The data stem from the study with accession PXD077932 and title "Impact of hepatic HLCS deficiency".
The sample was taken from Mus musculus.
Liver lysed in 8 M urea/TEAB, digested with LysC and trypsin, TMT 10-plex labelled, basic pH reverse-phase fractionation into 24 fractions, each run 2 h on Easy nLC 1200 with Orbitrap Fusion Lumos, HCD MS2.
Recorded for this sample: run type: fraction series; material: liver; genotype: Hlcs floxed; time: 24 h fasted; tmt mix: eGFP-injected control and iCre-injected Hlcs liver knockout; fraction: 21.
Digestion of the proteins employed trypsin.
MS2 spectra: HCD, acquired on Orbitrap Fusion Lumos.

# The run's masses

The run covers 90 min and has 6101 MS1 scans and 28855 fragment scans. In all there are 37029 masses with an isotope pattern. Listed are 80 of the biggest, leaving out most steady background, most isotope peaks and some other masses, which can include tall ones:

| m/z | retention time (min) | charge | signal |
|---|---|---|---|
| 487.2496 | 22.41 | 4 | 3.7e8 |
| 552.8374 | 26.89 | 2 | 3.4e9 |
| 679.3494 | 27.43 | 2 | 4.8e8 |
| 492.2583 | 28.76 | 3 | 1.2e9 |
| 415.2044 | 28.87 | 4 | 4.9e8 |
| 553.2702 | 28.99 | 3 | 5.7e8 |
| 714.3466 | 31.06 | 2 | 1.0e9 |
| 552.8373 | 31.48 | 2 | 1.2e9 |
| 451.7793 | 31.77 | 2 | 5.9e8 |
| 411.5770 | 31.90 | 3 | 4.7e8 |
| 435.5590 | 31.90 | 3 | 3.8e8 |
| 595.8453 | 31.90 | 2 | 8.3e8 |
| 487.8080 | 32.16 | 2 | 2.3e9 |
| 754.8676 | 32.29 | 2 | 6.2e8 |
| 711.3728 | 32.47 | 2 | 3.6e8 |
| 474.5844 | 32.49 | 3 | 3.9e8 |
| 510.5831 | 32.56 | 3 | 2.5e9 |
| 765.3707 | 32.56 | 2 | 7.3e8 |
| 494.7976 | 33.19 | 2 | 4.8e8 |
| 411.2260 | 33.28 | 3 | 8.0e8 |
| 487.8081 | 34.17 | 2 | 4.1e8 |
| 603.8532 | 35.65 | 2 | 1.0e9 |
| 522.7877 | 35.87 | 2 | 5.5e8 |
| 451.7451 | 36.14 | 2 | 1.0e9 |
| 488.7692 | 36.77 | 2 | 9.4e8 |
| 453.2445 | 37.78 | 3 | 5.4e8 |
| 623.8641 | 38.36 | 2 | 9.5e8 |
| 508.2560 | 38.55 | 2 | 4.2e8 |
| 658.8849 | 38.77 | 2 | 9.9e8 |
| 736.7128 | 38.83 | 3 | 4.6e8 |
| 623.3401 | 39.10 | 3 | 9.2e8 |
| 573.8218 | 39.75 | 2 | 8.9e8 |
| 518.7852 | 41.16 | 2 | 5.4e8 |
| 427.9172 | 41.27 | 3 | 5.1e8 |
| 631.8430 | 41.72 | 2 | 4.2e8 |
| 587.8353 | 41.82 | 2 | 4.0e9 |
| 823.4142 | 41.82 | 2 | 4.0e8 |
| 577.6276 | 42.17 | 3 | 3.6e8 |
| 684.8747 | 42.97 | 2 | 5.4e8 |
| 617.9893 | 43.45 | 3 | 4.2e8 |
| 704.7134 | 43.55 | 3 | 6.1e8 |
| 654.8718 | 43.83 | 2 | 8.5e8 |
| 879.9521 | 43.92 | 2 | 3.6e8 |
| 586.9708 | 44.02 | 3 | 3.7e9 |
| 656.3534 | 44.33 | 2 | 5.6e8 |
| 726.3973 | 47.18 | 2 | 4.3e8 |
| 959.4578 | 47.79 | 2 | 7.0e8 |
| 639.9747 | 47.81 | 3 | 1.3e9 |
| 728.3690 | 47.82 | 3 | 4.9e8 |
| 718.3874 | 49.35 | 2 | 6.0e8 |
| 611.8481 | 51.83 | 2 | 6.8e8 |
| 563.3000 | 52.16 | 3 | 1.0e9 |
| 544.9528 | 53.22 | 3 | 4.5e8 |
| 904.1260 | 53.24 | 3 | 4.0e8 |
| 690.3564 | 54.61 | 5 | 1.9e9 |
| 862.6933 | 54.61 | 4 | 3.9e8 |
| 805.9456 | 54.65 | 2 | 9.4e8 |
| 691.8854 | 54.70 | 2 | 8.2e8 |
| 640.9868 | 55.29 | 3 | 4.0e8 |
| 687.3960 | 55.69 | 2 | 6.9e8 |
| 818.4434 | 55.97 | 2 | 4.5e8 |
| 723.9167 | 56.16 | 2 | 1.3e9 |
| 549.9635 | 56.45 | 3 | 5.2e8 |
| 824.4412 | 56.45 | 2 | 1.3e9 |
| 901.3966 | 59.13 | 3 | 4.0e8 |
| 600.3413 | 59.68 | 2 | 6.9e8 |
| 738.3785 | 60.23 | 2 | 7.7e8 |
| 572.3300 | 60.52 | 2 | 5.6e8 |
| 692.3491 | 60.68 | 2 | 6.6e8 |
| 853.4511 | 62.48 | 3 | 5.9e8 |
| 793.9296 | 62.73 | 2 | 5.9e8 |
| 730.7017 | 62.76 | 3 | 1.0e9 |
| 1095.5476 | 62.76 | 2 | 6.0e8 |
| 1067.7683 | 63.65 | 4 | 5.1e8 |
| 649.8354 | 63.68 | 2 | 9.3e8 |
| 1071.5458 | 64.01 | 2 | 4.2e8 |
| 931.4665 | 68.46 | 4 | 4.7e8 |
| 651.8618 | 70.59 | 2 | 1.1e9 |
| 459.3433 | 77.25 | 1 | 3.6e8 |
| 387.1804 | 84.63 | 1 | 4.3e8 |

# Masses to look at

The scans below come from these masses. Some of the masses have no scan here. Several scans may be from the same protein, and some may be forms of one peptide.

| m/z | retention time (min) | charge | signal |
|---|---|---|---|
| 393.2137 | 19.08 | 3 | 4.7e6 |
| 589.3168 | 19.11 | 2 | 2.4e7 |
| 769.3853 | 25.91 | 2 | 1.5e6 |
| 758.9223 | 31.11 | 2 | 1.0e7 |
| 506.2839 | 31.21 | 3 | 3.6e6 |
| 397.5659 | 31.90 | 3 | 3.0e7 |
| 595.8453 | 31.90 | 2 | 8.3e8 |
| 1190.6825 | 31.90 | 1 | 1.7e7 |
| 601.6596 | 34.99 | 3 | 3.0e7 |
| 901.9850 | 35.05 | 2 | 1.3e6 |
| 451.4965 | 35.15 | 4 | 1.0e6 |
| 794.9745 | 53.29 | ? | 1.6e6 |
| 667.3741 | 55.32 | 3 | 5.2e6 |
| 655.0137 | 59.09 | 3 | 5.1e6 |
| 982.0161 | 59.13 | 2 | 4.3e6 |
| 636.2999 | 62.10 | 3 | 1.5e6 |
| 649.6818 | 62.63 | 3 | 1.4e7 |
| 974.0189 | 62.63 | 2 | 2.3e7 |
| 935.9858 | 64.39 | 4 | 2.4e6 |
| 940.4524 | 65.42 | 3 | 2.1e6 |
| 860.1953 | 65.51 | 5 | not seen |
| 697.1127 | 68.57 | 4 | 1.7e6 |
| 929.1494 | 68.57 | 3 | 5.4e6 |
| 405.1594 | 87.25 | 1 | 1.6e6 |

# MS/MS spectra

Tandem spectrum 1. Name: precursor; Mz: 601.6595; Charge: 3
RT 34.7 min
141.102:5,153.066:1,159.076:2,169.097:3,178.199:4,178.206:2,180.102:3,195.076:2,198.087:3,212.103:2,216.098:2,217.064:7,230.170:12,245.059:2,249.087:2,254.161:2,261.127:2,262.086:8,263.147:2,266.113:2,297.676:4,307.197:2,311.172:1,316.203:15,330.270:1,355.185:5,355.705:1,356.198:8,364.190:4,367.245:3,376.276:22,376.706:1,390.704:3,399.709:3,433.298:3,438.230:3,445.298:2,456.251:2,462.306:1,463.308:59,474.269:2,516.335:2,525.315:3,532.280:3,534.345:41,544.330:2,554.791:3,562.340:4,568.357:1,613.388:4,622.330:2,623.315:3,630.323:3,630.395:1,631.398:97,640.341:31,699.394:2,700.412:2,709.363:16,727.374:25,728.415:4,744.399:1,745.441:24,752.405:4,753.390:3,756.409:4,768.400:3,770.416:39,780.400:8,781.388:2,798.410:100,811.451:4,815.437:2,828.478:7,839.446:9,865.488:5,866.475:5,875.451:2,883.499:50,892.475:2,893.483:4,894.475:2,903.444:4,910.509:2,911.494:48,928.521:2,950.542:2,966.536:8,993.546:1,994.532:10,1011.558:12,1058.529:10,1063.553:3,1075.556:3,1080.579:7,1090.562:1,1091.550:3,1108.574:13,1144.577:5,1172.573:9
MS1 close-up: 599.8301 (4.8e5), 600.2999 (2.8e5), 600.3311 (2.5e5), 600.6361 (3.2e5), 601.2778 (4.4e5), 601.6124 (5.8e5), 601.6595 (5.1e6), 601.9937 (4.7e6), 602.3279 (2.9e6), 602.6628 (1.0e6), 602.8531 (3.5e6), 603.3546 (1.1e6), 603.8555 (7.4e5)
Putative peptide: RPISADSAIM(ox)NPASK(tmt)
Match probability: 0.99
Interpreted peaks: b8 at 798.410; y4 at 631.398; y2 at 463.308; a9 at 883.499; b9 at 911.494; y3 at 534.345; a8 at 770.416; b6 at 640.341; b7 at 727.374; y5 at 745.441; y1 at 376.276; b7-H2O at 709.363; y4 2+ at 316.203; b11-CH4SO at 1108.574; tag ion at 230.170; b10-CH4SO at 994.532; b10 at 1058.529; b11 at 1172.573; M(ox)N internal at 262.086; b8-H2O at 780.400; y6-CH4SO at 828.478; b7-H2O 2+ at 355.185; a11 at 1144.577; PA-CO internal at 141.102; y5-NH3 at 728.415; b9-H2O at 893.483; y4-H2O at 613.388; b7 2+ at 364.190; PA internal at 169.097; b6-NH3 at 623.315; b8-H2O 2+ at 390.704; b3 at 367.245; y6-NH3 2+ at 438.230; b8 2+ at 399.709; b5 at 525.315; y2-H2O at 445.298; y6-NH3 at 875.451; y6 at 892.475; y4-H2O 2+ at 307.197; b8-NH3 at 781.388; y3-H2O at 516.335; b2 at 254.161; NP internal at 212.103; SA internal at 159.076; b9-NH3 at 894.475; b9 2+ at 456.251; IM(ox) internal at 261.127; b6-H2O at 622.330

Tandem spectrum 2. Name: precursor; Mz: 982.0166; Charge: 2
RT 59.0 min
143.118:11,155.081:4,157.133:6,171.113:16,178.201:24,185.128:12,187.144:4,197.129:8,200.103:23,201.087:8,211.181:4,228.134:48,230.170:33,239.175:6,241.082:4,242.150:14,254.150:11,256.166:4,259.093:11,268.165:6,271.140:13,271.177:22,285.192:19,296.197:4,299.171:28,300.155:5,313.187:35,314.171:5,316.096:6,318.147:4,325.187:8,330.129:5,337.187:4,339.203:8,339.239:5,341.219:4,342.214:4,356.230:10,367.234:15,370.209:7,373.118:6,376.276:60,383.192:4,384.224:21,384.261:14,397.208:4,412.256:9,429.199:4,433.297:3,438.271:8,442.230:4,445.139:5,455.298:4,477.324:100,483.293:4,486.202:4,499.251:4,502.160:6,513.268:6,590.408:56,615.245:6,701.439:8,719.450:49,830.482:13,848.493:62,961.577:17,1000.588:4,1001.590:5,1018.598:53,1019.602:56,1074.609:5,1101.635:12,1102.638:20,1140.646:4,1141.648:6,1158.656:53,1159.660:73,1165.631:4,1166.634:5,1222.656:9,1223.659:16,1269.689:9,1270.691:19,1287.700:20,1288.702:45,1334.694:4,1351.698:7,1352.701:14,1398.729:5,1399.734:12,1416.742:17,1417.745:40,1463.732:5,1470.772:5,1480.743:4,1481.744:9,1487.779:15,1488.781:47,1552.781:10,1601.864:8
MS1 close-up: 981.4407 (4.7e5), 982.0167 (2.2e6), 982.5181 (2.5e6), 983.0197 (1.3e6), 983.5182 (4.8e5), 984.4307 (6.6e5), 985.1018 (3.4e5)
Putative peptide: VAGALAEEGM(ox)GLEEITK(tmt)
Match probability: 0.99
Interpreted peaks: y2 at 477.324; y9-CH4SO iso1 at 1159.660; y5 at 848.493; y1 at 376.276; y7 iso1 at 1019.602; y3 at 590.408; y9-CH4SO at 1158.656; y7 at 1018.598; y4 at 719.450; b3 at 228.134; AGAL internal at 313.187; tag ion at 230.170; b4 at 299.171; AGA internal at 200.103; a4 at 271.177; y10-CH4SO at 1287.700; y11-CH4SO at 1416.742; y6 at 961.577; b2 at 171.113; y12-CH4SO at 1487.779; GAL internal at 242.150; a5 at 384.261; y5-H2O at 830.482; y8-CH4SO at 1101.635; a2 at 143.118; y9 at 1222.656; b5 at 412.256; y4-H2O at 701.439; y10 at 1351.698; GLE internal at 300.155; y8 iso1 at 1166.634; AEE internal at 330.129; LAE internal at 314.171; ALA internal at 256.166; y11 at 1480.743; y8 at 1165.631; b6 at 483.293; a6 at 455.298; M(ox)GL internal at 318.147; y7-H2O at 1000.588; GLEE internal at 429.199

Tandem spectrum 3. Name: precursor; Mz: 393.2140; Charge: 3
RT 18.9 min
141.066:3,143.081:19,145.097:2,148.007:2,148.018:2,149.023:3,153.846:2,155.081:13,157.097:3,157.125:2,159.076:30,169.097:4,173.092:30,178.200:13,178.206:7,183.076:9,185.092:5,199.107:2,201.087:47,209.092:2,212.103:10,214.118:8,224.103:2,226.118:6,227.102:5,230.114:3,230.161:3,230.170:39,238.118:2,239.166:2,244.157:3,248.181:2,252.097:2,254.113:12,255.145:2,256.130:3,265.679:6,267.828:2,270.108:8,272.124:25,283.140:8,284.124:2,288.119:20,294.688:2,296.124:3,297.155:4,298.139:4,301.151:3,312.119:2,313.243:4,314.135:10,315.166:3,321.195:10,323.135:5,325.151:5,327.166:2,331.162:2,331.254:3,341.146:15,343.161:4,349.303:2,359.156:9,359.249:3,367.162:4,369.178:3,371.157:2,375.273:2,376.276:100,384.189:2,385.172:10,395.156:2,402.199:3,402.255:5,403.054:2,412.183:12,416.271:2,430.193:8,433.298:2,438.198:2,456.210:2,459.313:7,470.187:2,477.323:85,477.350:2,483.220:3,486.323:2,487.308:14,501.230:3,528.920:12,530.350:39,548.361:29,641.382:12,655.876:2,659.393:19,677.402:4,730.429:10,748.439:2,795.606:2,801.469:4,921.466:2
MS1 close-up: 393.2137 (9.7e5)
Putative peptide: SAEAAAEATK(tmt)
Match probability: 0.99
Interpreted peaks: y1 at 376.276; y2 at 477.323; AE internal at 201.087; y3-H2O at 530.350; tag ion at 230.170; b2 at 159.076; AT internal at 173.092; y3 at 548.361; AEA internal at 272.124; b3 at 288.119; y4-H2O at 659.393; AA internal at 143.081; b4-H2O at 341.146; AT-H2O internal at 155.081; AEA-H2O internal at 254.113; b5-H2O at 412.183; y5-H2O at 730.429; AE-H2O internal at 183.076; b4 at 359.156; b5 at 430.193; b3-H2O at 270.108; AAA internal at 214.118; y2-H2O at 459.313; y3-H2O 2+ at 265.679; y4 at 677.402; y6-H2O at 801.469; AEAA internal at 343.161; y2-H2O 2+ at 230.161; b6 at 501.230; y1-NH3 at 359.249; a5 at 402.199; b2-H2O at 141.066; b6-H2O at 483.220; y5 at 748.439; y2 2+ at 239.166; a4 at 331.162; AT-CO internal at 145.097

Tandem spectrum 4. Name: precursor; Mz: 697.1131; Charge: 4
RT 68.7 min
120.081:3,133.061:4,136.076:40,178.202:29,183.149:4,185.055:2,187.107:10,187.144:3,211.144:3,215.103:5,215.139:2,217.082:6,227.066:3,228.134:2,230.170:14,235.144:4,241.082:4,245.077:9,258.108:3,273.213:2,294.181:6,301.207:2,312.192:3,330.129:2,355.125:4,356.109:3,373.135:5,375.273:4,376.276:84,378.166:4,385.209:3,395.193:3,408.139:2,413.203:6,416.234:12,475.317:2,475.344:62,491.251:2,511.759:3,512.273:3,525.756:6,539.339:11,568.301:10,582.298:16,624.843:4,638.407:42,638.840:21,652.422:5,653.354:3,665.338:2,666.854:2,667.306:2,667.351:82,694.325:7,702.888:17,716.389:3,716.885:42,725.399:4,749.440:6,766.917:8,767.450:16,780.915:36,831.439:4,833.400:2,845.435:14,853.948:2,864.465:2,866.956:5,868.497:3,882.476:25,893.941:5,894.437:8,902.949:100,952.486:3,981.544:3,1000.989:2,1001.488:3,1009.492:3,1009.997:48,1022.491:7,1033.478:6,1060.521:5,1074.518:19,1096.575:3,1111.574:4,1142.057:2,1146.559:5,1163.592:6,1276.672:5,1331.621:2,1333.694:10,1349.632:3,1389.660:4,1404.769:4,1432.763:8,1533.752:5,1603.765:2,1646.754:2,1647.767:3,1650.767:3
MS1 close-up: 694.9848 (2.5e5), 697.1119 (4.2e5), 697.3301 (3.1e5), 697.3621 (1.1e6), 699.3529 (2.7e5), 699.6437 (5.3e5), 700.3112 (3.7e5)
Putative peptide: (tmt)-ADYDREALLGVQEDVDEYVK(tmt)
Match probability: 0.99
Interpreted peaks: b14 2+ at 902.949; y1 at 376.276; b10 2+ at 667.351; y2 at 475.344; b16 2+ at 1009.997; y3 at 638.407; b11 2+ at 716.885; immonium Y at 136.076; b12 2+ at 780.915; y5 at 882.476; b9 2+ at 638.840; b17 2+ at 1074.518; b8 2+ at 582.298; y4 at 767.450; tag ion at 230.170; b13 2+ at 845.435; b2 at 416.234; b10 at 1333.694; DV-CO internal at 187.107; ED internal at 245.077; b14-NH3 2+ at 894.437; b11 at 1432.763; b4 at 694.325; b7-NH3 at 1033.478; b8 at 1163.592; ED-CO internal at 217.082; y4-H2O at 749.440; b7 2+ at 525.756; DV internal at 215.103; b14-H2O 2+ at 893.941; b8-NH3 at 1146.559; QED internal at 373.135; b9 at 1276.672; QED-H2O internal at 355.125; a11 at 1404.769; y6 at 981.544; b16-NH3 2+ at 1001.488; b15 2+ at 952.486; QE internal at 258.108; y7 at 1096.575; ED-H2O internal at 227.066; DEY internal at 408.139; b5-NH3 at 833.400; DVD internal at 330.129; a1 at 273.213; b1 at 301.207; b16-H2O 2+ at 1000.989; y5-H2O at 864.465; VQ internal at 228.134

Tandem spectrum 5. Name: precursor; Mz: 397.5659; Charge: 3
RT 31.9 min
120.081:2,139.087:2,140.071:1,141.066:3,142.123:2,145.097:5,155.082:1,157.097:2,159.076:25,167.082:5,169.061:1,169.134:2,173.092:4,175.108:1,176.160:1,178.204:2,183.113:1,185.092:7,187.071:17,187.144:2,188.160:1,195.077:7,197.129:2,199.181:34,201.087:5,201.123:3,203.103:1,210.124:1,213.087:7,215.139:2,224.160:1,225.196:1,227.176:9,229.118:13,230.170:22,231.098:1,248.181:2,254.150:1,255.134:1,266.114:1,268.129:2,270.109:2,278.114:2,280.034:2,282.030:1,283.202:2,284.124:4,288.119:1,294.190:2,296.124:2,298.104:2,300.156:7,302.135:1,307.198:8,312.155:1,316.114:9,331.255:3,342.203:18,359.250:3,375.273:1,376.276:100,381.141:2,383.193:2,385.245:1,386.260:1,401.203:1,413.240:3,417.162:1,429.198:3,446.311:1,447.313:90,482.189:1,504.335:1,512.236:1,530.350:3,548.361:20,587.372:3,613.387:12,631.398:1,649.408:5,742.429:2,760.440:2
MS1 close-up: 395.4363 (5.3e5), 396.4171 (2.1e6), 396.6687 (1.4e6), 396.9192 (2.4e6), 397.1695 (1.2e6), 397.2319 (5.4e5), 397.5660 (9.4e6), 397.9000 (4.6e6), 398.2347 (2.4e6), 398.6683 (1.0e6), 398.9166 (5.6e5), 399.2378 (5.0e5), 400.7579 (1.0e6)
Putative peptide: LIDAETTAK(tmt)
Match probability: 0.99
Interpreted peaks: y1 at 376.276; y2 at 447.313; a2 at 199.181; DA-CO internal at 159.076; tag ion at 230.170; y3 at 548.361; b3 at 342.203; DA internal at 187.071; ID internal at 229.118; DAE internal at 316.114; b2 at 227.176; ET-H2O internal at 213.087; TT-H2O internal at 185.092; IDA internal at 300.156; TA-CO internal at 145.097; AE internal at 201.087; y4 at 649.408; TA internal at 173.092; AET-H2O internal at 284.124; b4 at 413.240; ID-CO internal at 201.123; y3-H2O at 530.350; y1-NH3 at 359.250; IDAE internal at 429.198; DAE-H2O internal at 298.104; y5-H2O at 760.440; TT-CO internal at 175.108; DAET internal at 417.162; a4 at 385.245; ET internal at 231.098; TA-H2O internal at 155.082; AET internal at 302.135; y2 2+ at 224.160; TT internal at 203.103; y4-H2O at 631.398

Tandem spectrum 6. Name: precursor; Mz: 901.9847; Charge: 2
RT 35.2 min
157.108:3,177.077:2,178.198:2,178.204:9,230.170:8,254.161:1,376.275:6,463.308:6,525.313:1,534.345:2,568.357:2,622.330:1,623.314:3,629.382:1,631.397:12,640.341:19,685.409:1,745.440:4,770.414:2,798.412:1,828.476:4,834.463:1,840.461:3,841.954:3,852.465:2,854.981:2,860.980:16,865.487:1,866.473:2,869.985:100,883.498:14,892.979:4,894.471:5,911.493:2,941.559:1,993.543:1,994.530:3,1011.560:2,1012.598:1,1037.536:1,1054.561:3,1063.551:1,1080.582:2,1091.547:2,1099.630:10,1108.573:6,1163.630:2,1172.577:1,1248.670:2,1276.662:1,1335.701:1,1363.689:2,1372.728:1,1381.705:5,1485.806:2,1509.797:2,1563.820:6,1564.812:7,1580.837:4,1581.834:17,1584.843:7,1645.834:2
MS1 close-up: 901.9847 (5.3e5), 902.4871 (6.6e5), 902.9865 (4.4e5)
The same neutral mass as scan 1, in a different charge state and at about the same time. Recurring here: that scan's b8, b9, b11, y1, y2, y3, y4 and y5.
Putative peptide: RPISADSAIM(ox)NPASK(tmt)
Match probability: 0.99
Interpreted peaks: p-CH4SO 2+ at 869.985; b6 at 640.341; a9 at 883.498; y4 at 631.397; y9-CH4SO at 1099.630; tag ion at 230.170; y1 at 376.275; y2 at 463.308; b11-CH4SO at 1108.573; b9-NH3 at 894.471; y6-CH4SO at 828.476; p-H2O 2+ at 892.979; y5 at 745.440; b6-NH3 at 623.314; b10-CH4SO at 994.530; b14-CH4SO at 1363.689; b9 at 911.493; y9 at 1163.630; y13-CH4SO at 1485.806; a8 at 770.414; y3 at 534.345; y7-CH4SO at 941.559; b2 at 254.161; b6-H2O at 622.330; y12-CH4SO at 1372.728; b11 at 1172.577; b5 at 525.313; b8 at 798.412; b13-CH4SO at 1276.662; y8-CH4SO at 1012.598

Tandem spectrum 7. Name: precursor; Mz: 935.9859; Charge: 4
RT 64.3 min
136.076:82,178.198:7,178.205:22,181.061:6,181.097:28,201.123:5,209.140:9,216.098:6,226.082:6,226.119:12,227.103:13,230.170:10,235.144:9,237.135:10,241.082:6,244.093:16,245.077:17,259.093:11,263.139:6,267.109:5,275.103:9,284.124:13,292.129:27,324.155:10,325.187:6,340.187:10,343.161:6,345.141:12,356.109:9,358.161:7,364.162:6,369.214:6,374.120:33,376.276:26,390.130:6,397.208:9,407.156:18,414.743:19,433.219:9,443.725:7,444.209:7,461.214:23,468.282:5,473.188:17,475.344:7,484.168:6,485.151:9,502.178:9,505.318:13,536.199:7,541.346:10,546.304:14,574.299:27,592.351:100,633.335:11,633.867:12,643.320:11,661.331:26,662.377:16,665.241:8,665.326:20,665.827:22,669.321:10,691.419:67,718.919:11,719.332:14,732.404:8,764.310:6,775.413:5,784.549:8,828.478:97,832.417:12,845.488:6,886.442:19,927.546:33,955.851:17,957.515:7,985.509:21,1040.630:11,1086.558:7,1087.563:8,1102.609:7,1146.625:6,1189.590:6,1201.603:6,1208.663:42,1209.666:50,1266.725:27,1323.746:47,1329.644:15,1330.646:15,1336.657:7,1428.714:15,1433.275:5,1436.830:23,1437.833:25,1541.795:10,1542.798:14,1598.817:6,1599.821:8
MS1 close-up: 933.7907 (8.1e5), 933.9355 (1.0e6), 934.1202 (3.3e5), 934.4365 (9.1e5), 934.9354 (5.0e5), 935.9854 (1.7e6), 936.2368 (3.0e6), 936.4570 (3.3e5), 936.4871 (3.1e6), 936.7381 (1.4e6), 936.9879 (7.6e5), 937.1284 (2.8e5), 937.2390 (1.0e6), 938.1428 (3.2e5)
Putative peptide: YQDEEVLPPEHISPQVTNEVLGPELVHVSEK(tmt)
Match probability: 0.99
Interpreted peaks: y3 at 592.351; y5 at 828.478; immonium Y at 136.076; y4 at 691.419; y10 at 1323.746; DEE internal at 374.120; y6 at 927.546; b2 at 292.129; y9 at 1266.725; PPEHI internal at 574.299; PPEHIS internal at 661.331; y1 at 376.276; y11 iso1 at 1437.833; y11 at 1436.830; PPEH internal at 461.214; y5 2+ at 414.743; b3 at 407.156; DE internal at 245.077; DEEV internal at 473.188; y10 2+ at 662.377; QD internal at 244.093; y2 at 505.318; PE internal at 227.103; GPE internal at 284.124; y9 2+ at 633.867; PQ internal at 226.119; TNE internal at 345.141; y7 at 1040.630; y11 2+ at 718.919; EE internal at 259.093; VH internal at 237.135; PEL internal at 340.187; tag ion at 230.170; PPE internal at 324.155; PQVTNE internal at 669.321; DEE-H2O internal at 356.109; LGPE internal at 397.208; VH-CO internal at 209.140; QDEE internal at 502.178; b2-NH3 at 275.103; b5 at 665.241; b4 at 536.199; EEV internal at 358.161; VTNE internal at 444.209; y18 2+ at 1102.609; NEV internal at 343.161; PQV internal at 325.187; PEH internal at 364.162; EE-H2O internal at 241.082; b3-NH3 at 390.130; TN internal at 216.098; b6 at 764.310; IS internal at 201.123; EH internal at 267.109

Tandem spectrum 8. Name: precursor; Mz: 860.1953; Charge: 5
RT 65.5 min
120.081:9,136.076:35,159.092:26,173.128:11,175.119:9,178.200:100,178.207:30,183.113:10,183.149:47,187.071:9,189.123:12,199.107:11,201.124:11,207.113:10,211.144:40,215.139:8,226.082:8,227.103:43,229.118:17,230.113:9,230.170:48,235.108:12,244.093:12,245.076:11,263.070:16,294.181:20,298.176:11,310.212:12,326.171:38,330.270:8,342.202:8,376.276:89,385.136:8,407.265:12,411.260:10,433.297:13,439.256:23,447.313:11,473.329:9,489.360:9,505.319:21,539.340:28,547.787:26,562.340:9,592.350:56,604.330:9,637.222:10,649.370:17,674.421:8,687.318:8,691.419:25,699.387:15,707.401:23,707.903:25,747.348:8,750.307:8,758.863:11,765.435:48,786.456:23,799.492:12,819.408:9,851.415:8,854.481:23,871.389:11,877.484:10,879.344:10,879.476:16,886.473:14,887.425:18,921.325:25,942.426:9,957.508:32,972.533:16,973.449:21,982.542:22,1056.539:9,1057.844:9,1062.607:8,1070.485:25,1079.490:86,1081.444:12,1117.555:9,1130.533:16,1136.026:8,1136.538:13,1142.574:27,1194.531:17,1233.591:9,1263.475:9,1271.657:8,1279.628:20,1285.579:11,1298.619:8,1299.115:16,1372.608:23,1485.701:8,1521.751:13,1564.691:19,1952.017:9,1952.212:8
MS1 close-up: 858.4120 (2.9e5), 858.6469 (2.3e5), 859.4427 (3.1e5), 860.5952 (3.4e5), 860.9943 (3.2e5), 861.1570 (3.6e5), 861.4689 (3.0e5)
Putative peptide: not identified

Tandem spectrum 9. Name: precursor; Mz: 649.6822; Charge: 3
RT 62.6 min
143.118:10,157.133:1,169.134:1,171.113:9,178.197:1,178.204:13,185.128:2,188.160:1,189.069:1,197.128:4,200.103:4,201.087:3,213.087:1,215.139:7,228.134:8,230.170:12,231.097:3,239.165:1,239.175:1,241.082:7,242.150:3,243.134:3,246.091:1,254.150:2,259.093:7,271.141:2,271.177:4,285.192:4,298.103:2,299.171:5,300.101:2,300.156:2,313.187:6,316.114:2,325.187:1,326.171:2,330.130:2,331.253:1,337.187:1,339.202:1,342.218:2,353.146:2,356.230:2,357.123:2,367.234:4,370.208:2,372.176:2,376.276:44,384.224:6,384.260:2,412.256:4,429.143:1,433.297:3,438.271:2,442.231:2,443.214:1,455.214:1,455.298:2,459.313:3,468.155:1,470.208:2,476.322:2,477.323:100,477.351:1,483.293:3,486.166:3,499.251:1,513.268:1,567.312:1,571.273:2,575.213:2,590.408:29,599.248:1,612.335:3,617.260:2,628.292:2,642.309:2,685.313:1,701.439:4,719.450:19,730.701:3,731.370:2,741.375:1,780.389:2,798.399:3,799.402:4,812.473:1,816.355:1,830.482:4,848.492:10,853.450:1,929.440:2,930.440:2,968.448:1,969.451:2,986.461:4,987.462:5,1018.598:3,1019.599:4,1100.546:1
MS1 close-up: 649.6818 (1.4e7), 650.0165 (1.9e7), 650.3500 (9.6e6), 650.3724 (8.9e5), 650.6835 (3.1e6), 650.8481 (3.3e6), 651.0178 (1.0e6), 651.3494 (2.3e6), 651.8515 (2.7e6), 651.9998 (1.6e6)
Against scan 2, the neutral mass is about 15.99 Da lighter. The peaks in common include that scan's b5, b6, y1, y2, y3, y4, y5 and y7.
Putative peptide: VAGALAEEGMGLEEITK(tmt)
Match probability: 0.99
Interpreted peaks: y2 at 477.323; y1 at 376.276; y3 at 590.408; y4 at 719.450; tag ion at 230.170; a2 at 143.118; y5 at 848.492; b2 at 171.113; b3 at 228.134; IT internal at 215.139; EE-H2O internal at 241.082; EE internal at 259.093; AGAL internal at 313.187; b4 at 299.171; b11 iso1 at 987.462; a4 at 271.177; AGA internal at 200.103; b11 at 986.461; IT-H2O internal at 197.128; b5 at 412.256; y4-H2O at 701.439; y5-H2O at 830.482; y7 iso1 at 1019.599; LE internal at 243.134; b9 at 798.399; y7 at 1018.598; AE internal at 201.087; GAL internal at 242.150; b6 at 483.293; b7 at 612.335; EE-CO internal at 231.097; y2-H2O at 459.313; GLE internal at 300.156; a5 at 384.260; b9-H2O at 780.389; EEG internal at 316.114; AL internal at 185.128; a6 at 455.298; AEE internal at 330.130; EEG-H2O internal at 298.103; LEE internal at 372.176; b10 at 929.440; GMG internal at 246.091; y2 2+ at 239.165; b8 at 741.375; GM internal at 189.069; b11-H2O at 968.448; LAEE internal at 443.214; AL-CO internal at 157.133

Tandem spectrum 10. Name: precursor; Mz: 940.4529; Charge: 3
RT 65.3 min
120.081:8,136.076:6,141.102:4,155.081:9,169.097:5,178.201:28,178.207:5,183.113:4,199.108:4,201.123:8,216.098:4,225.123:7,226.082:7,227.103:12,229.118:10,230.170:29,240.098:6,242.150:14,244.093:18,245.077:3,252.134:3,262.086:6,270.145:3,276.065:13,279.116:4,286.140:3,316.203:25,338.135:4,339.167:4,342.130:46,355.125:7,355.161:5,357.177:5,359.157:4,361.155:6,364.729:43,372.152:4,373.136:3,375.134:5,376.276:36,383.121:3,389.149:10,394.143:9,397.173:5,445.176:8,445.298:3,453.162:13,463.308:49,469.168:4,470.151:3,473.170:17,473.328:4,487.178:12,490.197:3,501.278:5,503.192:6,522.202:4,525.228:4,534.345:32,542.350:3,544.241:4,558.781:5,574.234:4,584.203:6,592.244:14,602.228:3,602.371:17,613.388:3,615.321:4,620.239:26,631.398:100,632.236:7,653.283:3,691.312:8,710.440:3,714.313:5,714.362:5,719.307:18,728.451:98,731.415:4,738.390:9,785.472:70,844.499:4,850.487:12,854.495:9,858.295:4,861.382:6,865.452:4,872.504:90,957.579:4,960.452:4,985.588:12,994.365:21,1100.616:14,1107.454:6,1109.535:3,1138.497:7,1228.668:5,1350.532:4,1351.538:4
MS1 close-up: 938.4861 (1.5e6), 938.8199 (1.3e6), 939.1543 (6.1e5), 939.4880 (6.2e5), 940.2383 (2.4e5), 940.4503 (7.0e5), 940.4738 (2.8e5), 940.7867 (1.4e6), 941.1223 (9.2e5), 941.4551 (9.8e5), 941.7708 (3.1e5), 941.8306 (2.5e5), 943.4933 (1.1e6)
Putative peptide: IQPEDMFVC(cam)DINEQDISGPPASK(tmt)
Match probability: 0.99
Interpreted peaks: y4 at 631.398; y5 at 728.451; y7 at 872.504; y6 at 785.472; y2 at 463.308; PED internal at 342.130; y5 2+ at 364.729; y1 at 376.276; y3 at 534.345; tag ion at 230.170; PEDMF internal at 620.239; y4 2+ at 316.203; PEDMFV internal at 719.307; NE internal at 244.093; PEDM internal at 473.170; b2 at 242.150; y9 at 1100.616; C(cam)D internal at 276.065; NEQD internal at 487.178; y8 at 985.588; PE internal at 227.103; C(cam)DI internal at 389.149; DI internal at 229.118; GP internal at 155.081; y7-H2O at 854.495; DMF internal at 394.143; IS internal at 201.123; immonium F at 120.081; b2-NH3 at 225.123; EQD-H2O internal at 355.125; NE-H2O internal at 226.082; C(cam)DIN internal at 503.192; b7 at 861.382; b6 at 714.313; VC(cam)D internal at 375.134; INE internal at 357.177; QPE internal at 355.161; PA internal at 169.097; y10 at 1228.668; FVC(cam)D internal at 522.202; PE-CO internal at 199.108; IS-H2O internal at 183.113; NEQ internal at 372.152; NE-CO internal at 216.098; b8 at 960.452; PA-CO internal at 141.102; SGPP internal at 339.167; MF internal at 279.116; y2-H2O at 445.298; y5-H2O at 710.440; EQD internal at 373.136; ED internal at 245.077; y4-H2O at 613.388; GPP internal at 252.134

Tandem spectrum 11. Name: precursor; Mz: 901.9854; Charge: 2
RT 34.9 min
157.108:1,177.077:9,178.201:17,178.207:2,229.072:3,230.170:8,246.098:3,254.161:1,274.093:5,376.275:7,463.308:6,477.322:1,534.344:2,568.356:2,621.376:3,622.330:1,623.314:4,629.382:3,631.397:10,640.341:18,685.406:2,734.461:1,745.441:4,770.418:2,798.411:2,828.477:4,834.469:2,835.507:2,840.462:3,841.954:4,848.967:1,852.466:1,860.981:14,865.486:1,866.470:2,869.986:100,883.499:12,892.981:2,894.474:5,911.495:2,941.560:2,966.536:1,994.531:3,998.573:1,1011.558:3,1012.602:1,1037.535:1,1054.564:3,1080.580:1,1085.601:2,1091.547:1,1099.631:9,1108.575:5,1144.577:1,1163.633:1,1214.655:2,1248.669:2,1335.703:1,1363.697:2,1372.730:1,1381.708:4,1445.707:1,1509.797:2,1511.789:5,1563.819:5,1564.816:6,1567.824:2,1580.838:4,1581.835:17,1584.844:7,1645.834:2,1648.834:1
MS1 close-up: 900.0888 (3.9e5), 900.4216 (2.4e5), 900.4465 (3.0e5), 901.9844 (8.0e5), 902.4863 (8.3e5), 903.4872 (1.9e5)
The same neutral mass as scan 1, in a different charge state and at about the same time. Shared peaks include that scan's b6, b8, b9, y1, y2, y3, y4 and y5.
Putative peptide: RPISADSAIM(ox)NPASK(tmt)
Match probability: 0.99
Interpreted peaks: p-CH4SO 2+ at 869.986; b6 at 640.341; a9 at 883.499; y4 at 631.397; y9-CH4SO at 1099.631; tag ion at 230.170; y1 at 376.275; y2 at 463.308; b9-NH3 at 894.474; b11-CH4SO at 1108.575; y6-CH4SO at 828.477; b6-NH3 at 623.314; y5 at 745.441; b10-CH4SO at 994.531; y7-CH4SO at 941.560; b8 at 798.411; y3 at 534.344; b14-CH4SO at 1363.697; p-H2O 2+ at 892.981; a8 at 770.418; y10-CH4SO at 1214.655; b9 at 911.495; y12-CH4SO at 1372.730; b2 at 254.161; b6-H2O at 622.330; y8-CH4SO at 1012.602; y9 at 1163.633

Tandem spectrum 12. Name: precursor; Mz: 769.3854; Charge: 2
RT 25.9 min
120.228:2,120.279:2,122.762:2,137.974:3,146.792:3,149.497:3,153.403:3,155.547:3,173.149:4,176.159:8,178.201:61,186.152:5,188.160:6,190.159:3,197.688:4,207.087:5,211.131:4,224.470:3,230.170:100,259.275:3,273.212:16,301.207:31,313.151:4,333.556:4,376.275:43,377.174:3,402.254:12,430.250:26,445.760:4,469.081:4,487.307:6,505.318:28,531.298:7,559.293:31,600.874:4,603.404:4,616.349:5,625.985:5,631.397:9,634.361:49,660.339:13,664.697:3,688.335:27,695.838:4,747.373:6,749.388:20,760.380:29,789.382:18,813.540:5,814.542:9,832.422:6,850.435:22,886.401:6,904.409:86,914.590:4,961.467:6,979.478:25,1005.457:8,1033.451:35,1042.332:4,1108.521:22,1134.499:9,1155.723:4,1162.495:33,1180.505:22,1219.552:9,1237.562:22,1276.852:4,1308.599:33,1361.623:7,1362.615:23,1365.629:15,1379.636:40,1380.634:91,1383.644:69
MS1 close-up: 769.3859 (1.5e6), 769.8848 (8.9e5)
Putative peptide: (tmt)-AEEETDEEK(tmt)
Match probability: 0.99
Interpreted peaks: tag ion at 230.170; b6 at 904.409; y3 at 634.361; y1 at 376.275; b7 at 1033.451; b8 at 1162.495; b3 at 559.293; b1 at 301.207; p-H2O 2+ at 760.380; y2 at 505.318; b4 at 688.335; b2 at 430.250; y6 at 979.478; y8 at 1237.562; y7 at 1108.521; y5 at 850.435; y4 at 749.388; b5 at 789.382; a1 at 273.212; a4 at 660.339; a2 at 402.254; y8-H2O at 1219.552; a8 at 1134.499; a7 at 1005.457; a3 at 531.298; b6-H2O at 886.401; y6-H2O at 961.467; y5-H2O at 832.422; y2-H2O at 487.307; y3-H2O at 616.349

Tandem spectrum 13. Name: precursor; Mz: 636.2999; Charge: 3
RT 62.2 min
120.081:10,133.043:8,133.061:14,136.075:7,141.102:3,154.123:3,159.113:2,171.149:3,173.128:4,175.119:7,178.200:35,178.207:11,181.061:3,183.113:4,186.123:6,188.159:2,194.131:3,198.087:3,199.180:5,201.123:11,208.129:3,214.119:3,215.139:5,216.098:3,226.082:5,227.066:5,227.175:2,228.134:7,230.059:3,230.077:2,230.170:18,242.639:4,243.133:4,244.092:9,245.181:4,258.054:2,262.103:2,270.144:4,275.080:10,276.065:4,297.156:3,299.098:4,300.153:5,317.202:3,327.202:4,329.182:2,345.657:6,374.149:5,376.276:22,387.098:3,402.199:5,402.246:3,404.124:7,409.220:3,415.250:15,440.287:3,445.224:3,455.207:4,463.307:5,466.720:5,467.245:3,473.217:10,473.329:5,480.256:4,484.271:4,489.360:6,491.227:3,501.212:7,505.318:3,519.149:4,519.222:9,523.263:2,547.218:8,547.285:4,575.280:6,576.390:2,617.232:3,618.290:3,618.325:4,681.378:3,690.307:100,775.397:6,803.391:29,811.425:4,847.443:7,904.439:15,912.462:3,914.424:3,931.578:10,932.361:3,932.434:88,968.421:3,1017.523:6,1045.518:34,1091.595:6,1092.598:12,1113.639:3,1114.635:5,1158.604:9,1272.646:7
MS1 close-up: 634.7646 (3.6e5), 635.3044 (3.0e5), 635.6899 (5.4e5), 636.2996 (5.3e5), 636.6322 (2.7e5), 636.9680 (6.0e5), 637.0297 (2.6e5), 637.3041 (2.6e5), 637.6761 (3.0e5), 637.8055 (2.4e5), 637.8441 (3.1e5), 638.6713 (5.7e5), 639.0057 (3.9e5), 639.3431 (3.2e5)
Putative peptide: (tmt)-GQC(cam)DLELINVC(cam)NEN
Match probability: 0.99
Interpreted peaks: b4 at 690.307; b6 at 932.434; b7 at 1045.518; b5 at 803.391; tag ion at 230.170; b2 at 415.250; a6 at 904.439; y1 at 133.061; C(cam)N internal at 275.080; b8 at 1158.604; y2-H2O at 244.092; immonium C(cam) at 133.043; QC(cam)D internal at 404.124; IN internal at 228.134; b9 at 1272.646; NV-CO internal at 186.123; a5 at 775.397; b3 at 575.280; a7 at 1017.523; NVC(cam) internal at 374.149; LE-CO internal at 215.139; LI-CO internal at 199.180; a3 at 547.285; LE internal at 243.133; C(cam)D internal at 276.065; y4-NH3 at 519.149; INV internal at 327.202; LINV internal at 440.287; NV internal at 214.119; b6-H2O at 914.424; y5-H2O at 617.232; LI internal at 227.175; y2 at 262.103

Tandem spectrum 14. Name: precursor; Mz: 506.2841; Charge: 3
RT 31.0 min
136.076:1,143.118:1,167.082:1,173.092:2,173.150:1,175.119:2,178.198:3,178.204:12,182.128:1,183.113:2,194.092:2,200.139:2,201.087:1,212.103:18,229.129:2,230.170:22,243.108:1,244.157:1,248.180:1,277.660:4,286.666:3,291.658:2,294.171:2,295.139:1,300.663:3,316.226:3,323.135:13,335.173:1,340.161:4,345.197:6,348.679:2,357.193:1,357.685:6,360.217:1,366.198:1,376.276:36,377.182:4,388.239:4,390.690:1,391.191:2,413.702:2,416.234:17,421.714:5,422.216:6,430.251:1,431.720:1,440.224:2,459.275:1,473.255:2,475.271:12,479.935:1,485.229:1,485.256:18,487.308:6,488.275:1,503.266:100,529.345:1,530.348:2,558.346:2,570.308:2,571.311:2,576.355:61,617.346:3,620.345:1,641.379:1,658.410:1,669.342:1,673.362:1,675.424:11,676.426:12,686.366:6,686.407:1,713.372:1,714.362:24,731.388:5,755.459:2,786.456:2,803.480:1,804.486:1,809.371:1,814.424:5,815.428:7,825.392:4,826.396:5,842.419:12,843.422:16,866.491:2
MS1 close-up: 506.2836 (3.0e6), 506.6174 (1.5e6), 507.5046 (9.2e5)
Putative peptide: (tmt)-DASPNQVAEK(tmt)
Match probability: 0.99
Interpreted peaks: b3 at 503.266; y3 at 576.355; y1 at 376.276; b5 at 714.362; tag ion at 230.170; PN internal at 212.103; b3-H2O at 485.256; b2 at 416.234; b6 at 842.419; a3 at 475.271; y4 at 675.424; b1 at 345.197; y2-H2O at 487.308; a5 at 686.366; a6 at 814.424; PNQ internal at 340.161; a2 at 388.239; b6-NH3 at 825.392; y5-NH3 at 786.456; y3-H2O at 558.346; AE-CO internal at 173.092; y2-H2O 2+ at 244.157; NQ internal at 243.108; AE internal at 201.087; y5 at 803.480

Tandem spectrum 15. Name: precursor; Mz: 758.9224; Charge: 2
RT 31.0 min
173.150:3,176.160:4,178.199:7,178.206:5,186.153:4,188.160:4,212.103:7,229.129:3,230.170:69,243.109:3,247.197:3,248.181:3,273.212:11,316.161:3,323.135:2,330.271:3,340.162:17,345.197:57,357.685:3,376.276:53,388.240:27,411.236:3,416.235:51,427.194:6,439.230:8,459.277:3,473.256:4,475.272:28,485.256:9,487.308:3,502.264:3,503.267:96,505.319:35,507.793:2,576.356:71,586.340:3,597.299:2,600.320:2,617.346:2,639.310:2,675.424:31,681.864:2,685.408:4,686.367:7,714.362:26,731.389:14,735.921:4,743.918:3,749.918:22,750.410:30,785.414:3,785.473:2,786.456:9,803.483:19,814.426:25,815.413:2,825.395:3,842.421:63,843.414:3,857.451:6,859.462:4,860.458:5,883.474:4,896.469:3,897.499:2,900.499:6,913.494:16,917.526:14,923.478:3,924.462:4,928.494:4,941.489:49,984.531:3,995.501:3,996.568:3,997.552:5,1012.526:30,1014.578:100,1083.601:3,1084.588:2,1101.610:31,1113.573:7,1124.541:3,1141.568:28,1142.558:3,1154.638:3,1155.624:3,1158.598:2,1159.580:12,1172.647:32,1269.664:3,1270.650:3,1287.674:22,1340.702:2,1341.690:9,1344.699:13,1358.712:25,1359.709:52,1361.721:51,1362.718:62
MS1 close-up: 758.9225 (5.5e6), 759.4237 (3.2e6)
Same neutral mass as scan 14, in a different charge state and at about the same time. Recurring here: that scan's b2, b3, b5, b6, y1, y3, y4 and y5.
Putative peptide: (tmt)-DASPNQVAEK(tmt)
Match probability: 0.99
Interpreted peaks: y7 at 1014.578; b3 at 503.267; y3 at 576.356; tag ion at 230.170; b6 at 842.421; b1 at 345.197; y1 at 376.276; b2 at 416.235; b7 at 941.489; y2 at 505.319; y9 at 1172.647; y8 at 1101.610; y4 at 675.424; b8 at 1012.526; p-NH3 2+ at 750.410; a3 at 475.272; b9 at 1141.568; a2 at 388.240; b5 at 714.362; a6 at 814.426; p-H2O 2+ at 749.918; y5 at 803.483; PNQ internal at 340.162; a7 at 913.494; y6 at 917.526; y5-NH3 at 786.456; b3-H2O at 485.256; PNQV internal at 439.230; PN internal at 212.103; a9 at 1113.573; a5 at 686.367; y6-NH3 at 900.499; SPNQ internal at 427.194; y7-NH3 at 997.552; b7-NH3 at 924.462; y7-H2O at 996.568; b7-H2O at 923.478; y9-H2O at 1154.638; y8-H2O at 1083.601; b8-NH3 at 995.501; y2-H2O at 487.308; b9-NH3 at 1124.541; NQ internal at 243.109; y9-NH3 at 1155.624; a8 at 984.531; b6-NH3 at 825.395; y5-H2O at 785.473; y7 2+ at 507.793; y8-NH3 at 1084.588; PNQVAE internal at 639.310; b4 at 600.320

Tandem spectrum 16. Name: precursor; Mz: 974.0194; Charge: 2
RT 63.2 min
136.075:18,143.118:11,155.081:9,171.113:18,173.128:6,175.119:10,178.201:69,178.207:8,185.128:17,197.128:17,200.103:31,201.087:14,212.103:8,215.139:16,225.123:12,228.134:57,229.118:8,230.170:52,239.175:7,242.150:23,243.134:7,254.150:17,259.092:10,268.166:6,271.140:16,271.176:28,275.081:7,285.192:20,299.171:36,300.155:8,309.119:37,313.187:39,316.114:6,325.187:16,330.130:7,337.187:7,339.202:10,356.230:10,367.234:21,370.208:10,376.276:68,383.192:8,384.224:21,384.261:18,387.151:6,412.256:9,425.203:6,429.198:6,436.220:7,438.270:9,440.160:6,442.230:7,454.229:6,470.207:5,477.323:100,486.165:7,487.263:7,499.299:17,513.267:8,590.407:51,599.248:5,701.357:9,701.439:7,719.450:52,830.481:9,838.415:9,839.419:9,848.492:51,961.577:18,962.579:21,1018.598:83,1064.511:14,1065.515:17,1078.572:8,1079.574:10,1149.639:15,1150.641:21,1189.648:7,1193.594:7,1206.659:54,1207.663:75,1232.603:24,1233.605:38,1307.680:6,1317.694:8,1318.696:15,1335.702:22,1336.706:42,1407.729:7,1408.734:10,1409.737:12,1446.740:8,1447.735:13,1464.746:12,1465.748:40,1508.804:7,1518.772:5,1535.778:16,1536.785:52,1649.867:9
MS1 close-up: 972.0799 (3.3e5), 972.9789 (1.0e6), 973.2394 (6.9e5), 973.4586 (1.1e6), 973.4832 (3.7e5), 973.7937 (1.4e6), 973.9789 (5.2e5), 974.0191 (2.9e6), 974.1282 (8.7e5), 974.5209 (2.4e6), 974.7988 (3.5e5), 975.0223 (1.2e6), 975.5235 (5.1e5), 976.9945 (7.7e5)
Same neutral mass as scan 9, in a different charge state. Recurring here: scan 9's b4, b5, y1, y2, y3, y4, y5 and y7.
Putative peptide: VAGALAEEGMGLEEITK(tmt)
Match probability: 0.99
Interpreted peaks: y2 at 477.323; y7 at 1018.598; y9 iso1 at 1207.663; y1 at 376.276; b3 at 228.134; y9 at 1206.659; tag ion at 230.170; y4 at 719.450; y3 at 590.407; y5 at 848.492; AGAL internal at 313.187; b4 at 299.171; AGA internal at 200.103; a4 at 271.176; GAL internal at 242.150; y10 at 1335.702; y8 iso1 at 1150.641; y6 iso1 at 962.579; b2 at 171.113; y6 at 961.577; a5 at 384.261; y12 at 1535.778; y8 at 1149.639; y11-H2O iso1 at 1447.735; y11 at 1464.746; a2 at 143.118; y5-H2O at 830.481; b5 at 412.256; y10-H2O at 1317.694; y11-H2O at 1446.740; GLE internal at 300.155; AEE internal at 330.130; y4-H2O at 701.439; EEG internal at 316.114; GLEE internal at 429.198; AEEG internal at 387.151

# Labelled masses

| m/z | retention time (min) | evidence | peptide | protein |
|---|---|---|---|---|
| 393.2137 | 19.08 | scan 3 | SAEAAAEATK(tmt) | Tkfc |
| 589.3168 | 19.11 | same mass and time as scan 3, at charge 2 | SAEAAAEATK(tmt) | Tkfc |
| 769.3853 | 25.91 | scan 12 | (tmt)-AEEETDEEK(tmt) | Usp25 |
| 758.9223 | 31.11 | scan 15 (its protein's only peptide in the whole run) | (tmt)-DASPNQVAEK(tmt) | Emc8 (rests on one peptide) |
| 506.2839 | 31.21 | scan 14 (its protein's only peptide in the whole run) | (tmt)-DASPNQVAEK(tmt) | Emc8 (rests on one peptide) |
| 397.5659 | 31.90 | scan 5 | LIDAETTAK(tmt) | Tkfc |
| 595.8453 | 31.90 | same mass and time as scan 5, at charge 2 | LIDAETTAK(tmt) | Tkfc |
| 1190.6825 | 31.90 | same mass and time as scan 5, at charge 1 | LIDAETTAK(tmt) | Tkfc |
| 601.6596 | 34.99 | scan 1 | RPISADSAIM(ox)NPASK(tmt) | Cltc |
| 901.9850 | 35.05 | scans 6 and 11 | RPISADSAIM(ox)NPASK(tmt) | Cltc |
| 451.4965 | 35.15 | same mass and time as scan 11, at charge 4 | RPISADSAIM(ox)NPASK(tmt) | Cltc |
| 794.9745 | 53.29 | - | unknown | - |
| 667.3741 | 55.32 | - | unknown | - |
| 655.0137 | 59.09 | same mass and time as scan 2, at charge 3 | VAGALAEEGM(ox)GLEEITK(tmt) | Tkfc |
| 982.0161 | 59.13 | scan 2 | VAGALAEEGM(ox)GLEEITK(tmt) | Tkfc |
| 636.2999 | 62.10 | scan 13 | (tmt)-GQC(cam)DLELINVC(cam)NEN | Cltc |
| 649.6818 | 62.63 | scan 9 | VAGALAEEGMGLEEITK(tmt) | Tkfc |
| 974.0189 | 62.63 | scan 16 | VAGALAEEGMGLEEITK(tmt) | Tkfc |
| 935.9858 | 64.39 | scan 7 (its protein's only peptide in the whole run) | YQDEEVLPPEHISPQVTNEVLGPELVHVSEK(tmt) | Dlg1 (rests on one peptide) |
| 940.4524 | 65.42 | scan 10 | IQPEDMFVC(cam)DINEQDISGPPASK(tmt) | Apip |
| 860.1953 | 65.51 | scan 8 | unknown | - |
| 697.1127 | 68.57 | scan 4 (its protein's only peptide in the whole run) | (tmt)-ADYDREALLGVQEDVDEYVK(tmt) | Rcn2 (rests on one peptide) |
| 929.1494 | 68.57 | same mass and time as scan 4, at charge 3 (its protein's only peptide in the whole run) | (tmt)-ADYDREALLGVQEDVDEYVK(tmt) | Rcn2 (rests on one peptide) |
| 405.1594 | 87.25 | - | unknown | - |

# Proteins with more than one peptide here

- Scans 1, 6, 11 and 13: 2 peptides of Clathrin heavy chain 1 (Cltc, Q68FD5). These scans cover residues 64-78 and 924-937 of its 1675 residues.
- Scans 2, 3, 5, 9 and 16: 3 peptides of Triokinase/FMN cyclase (Tkfc, Q8VC30). These scans cover residues 163-179, 326-334 and 526-535 of its 578 residues.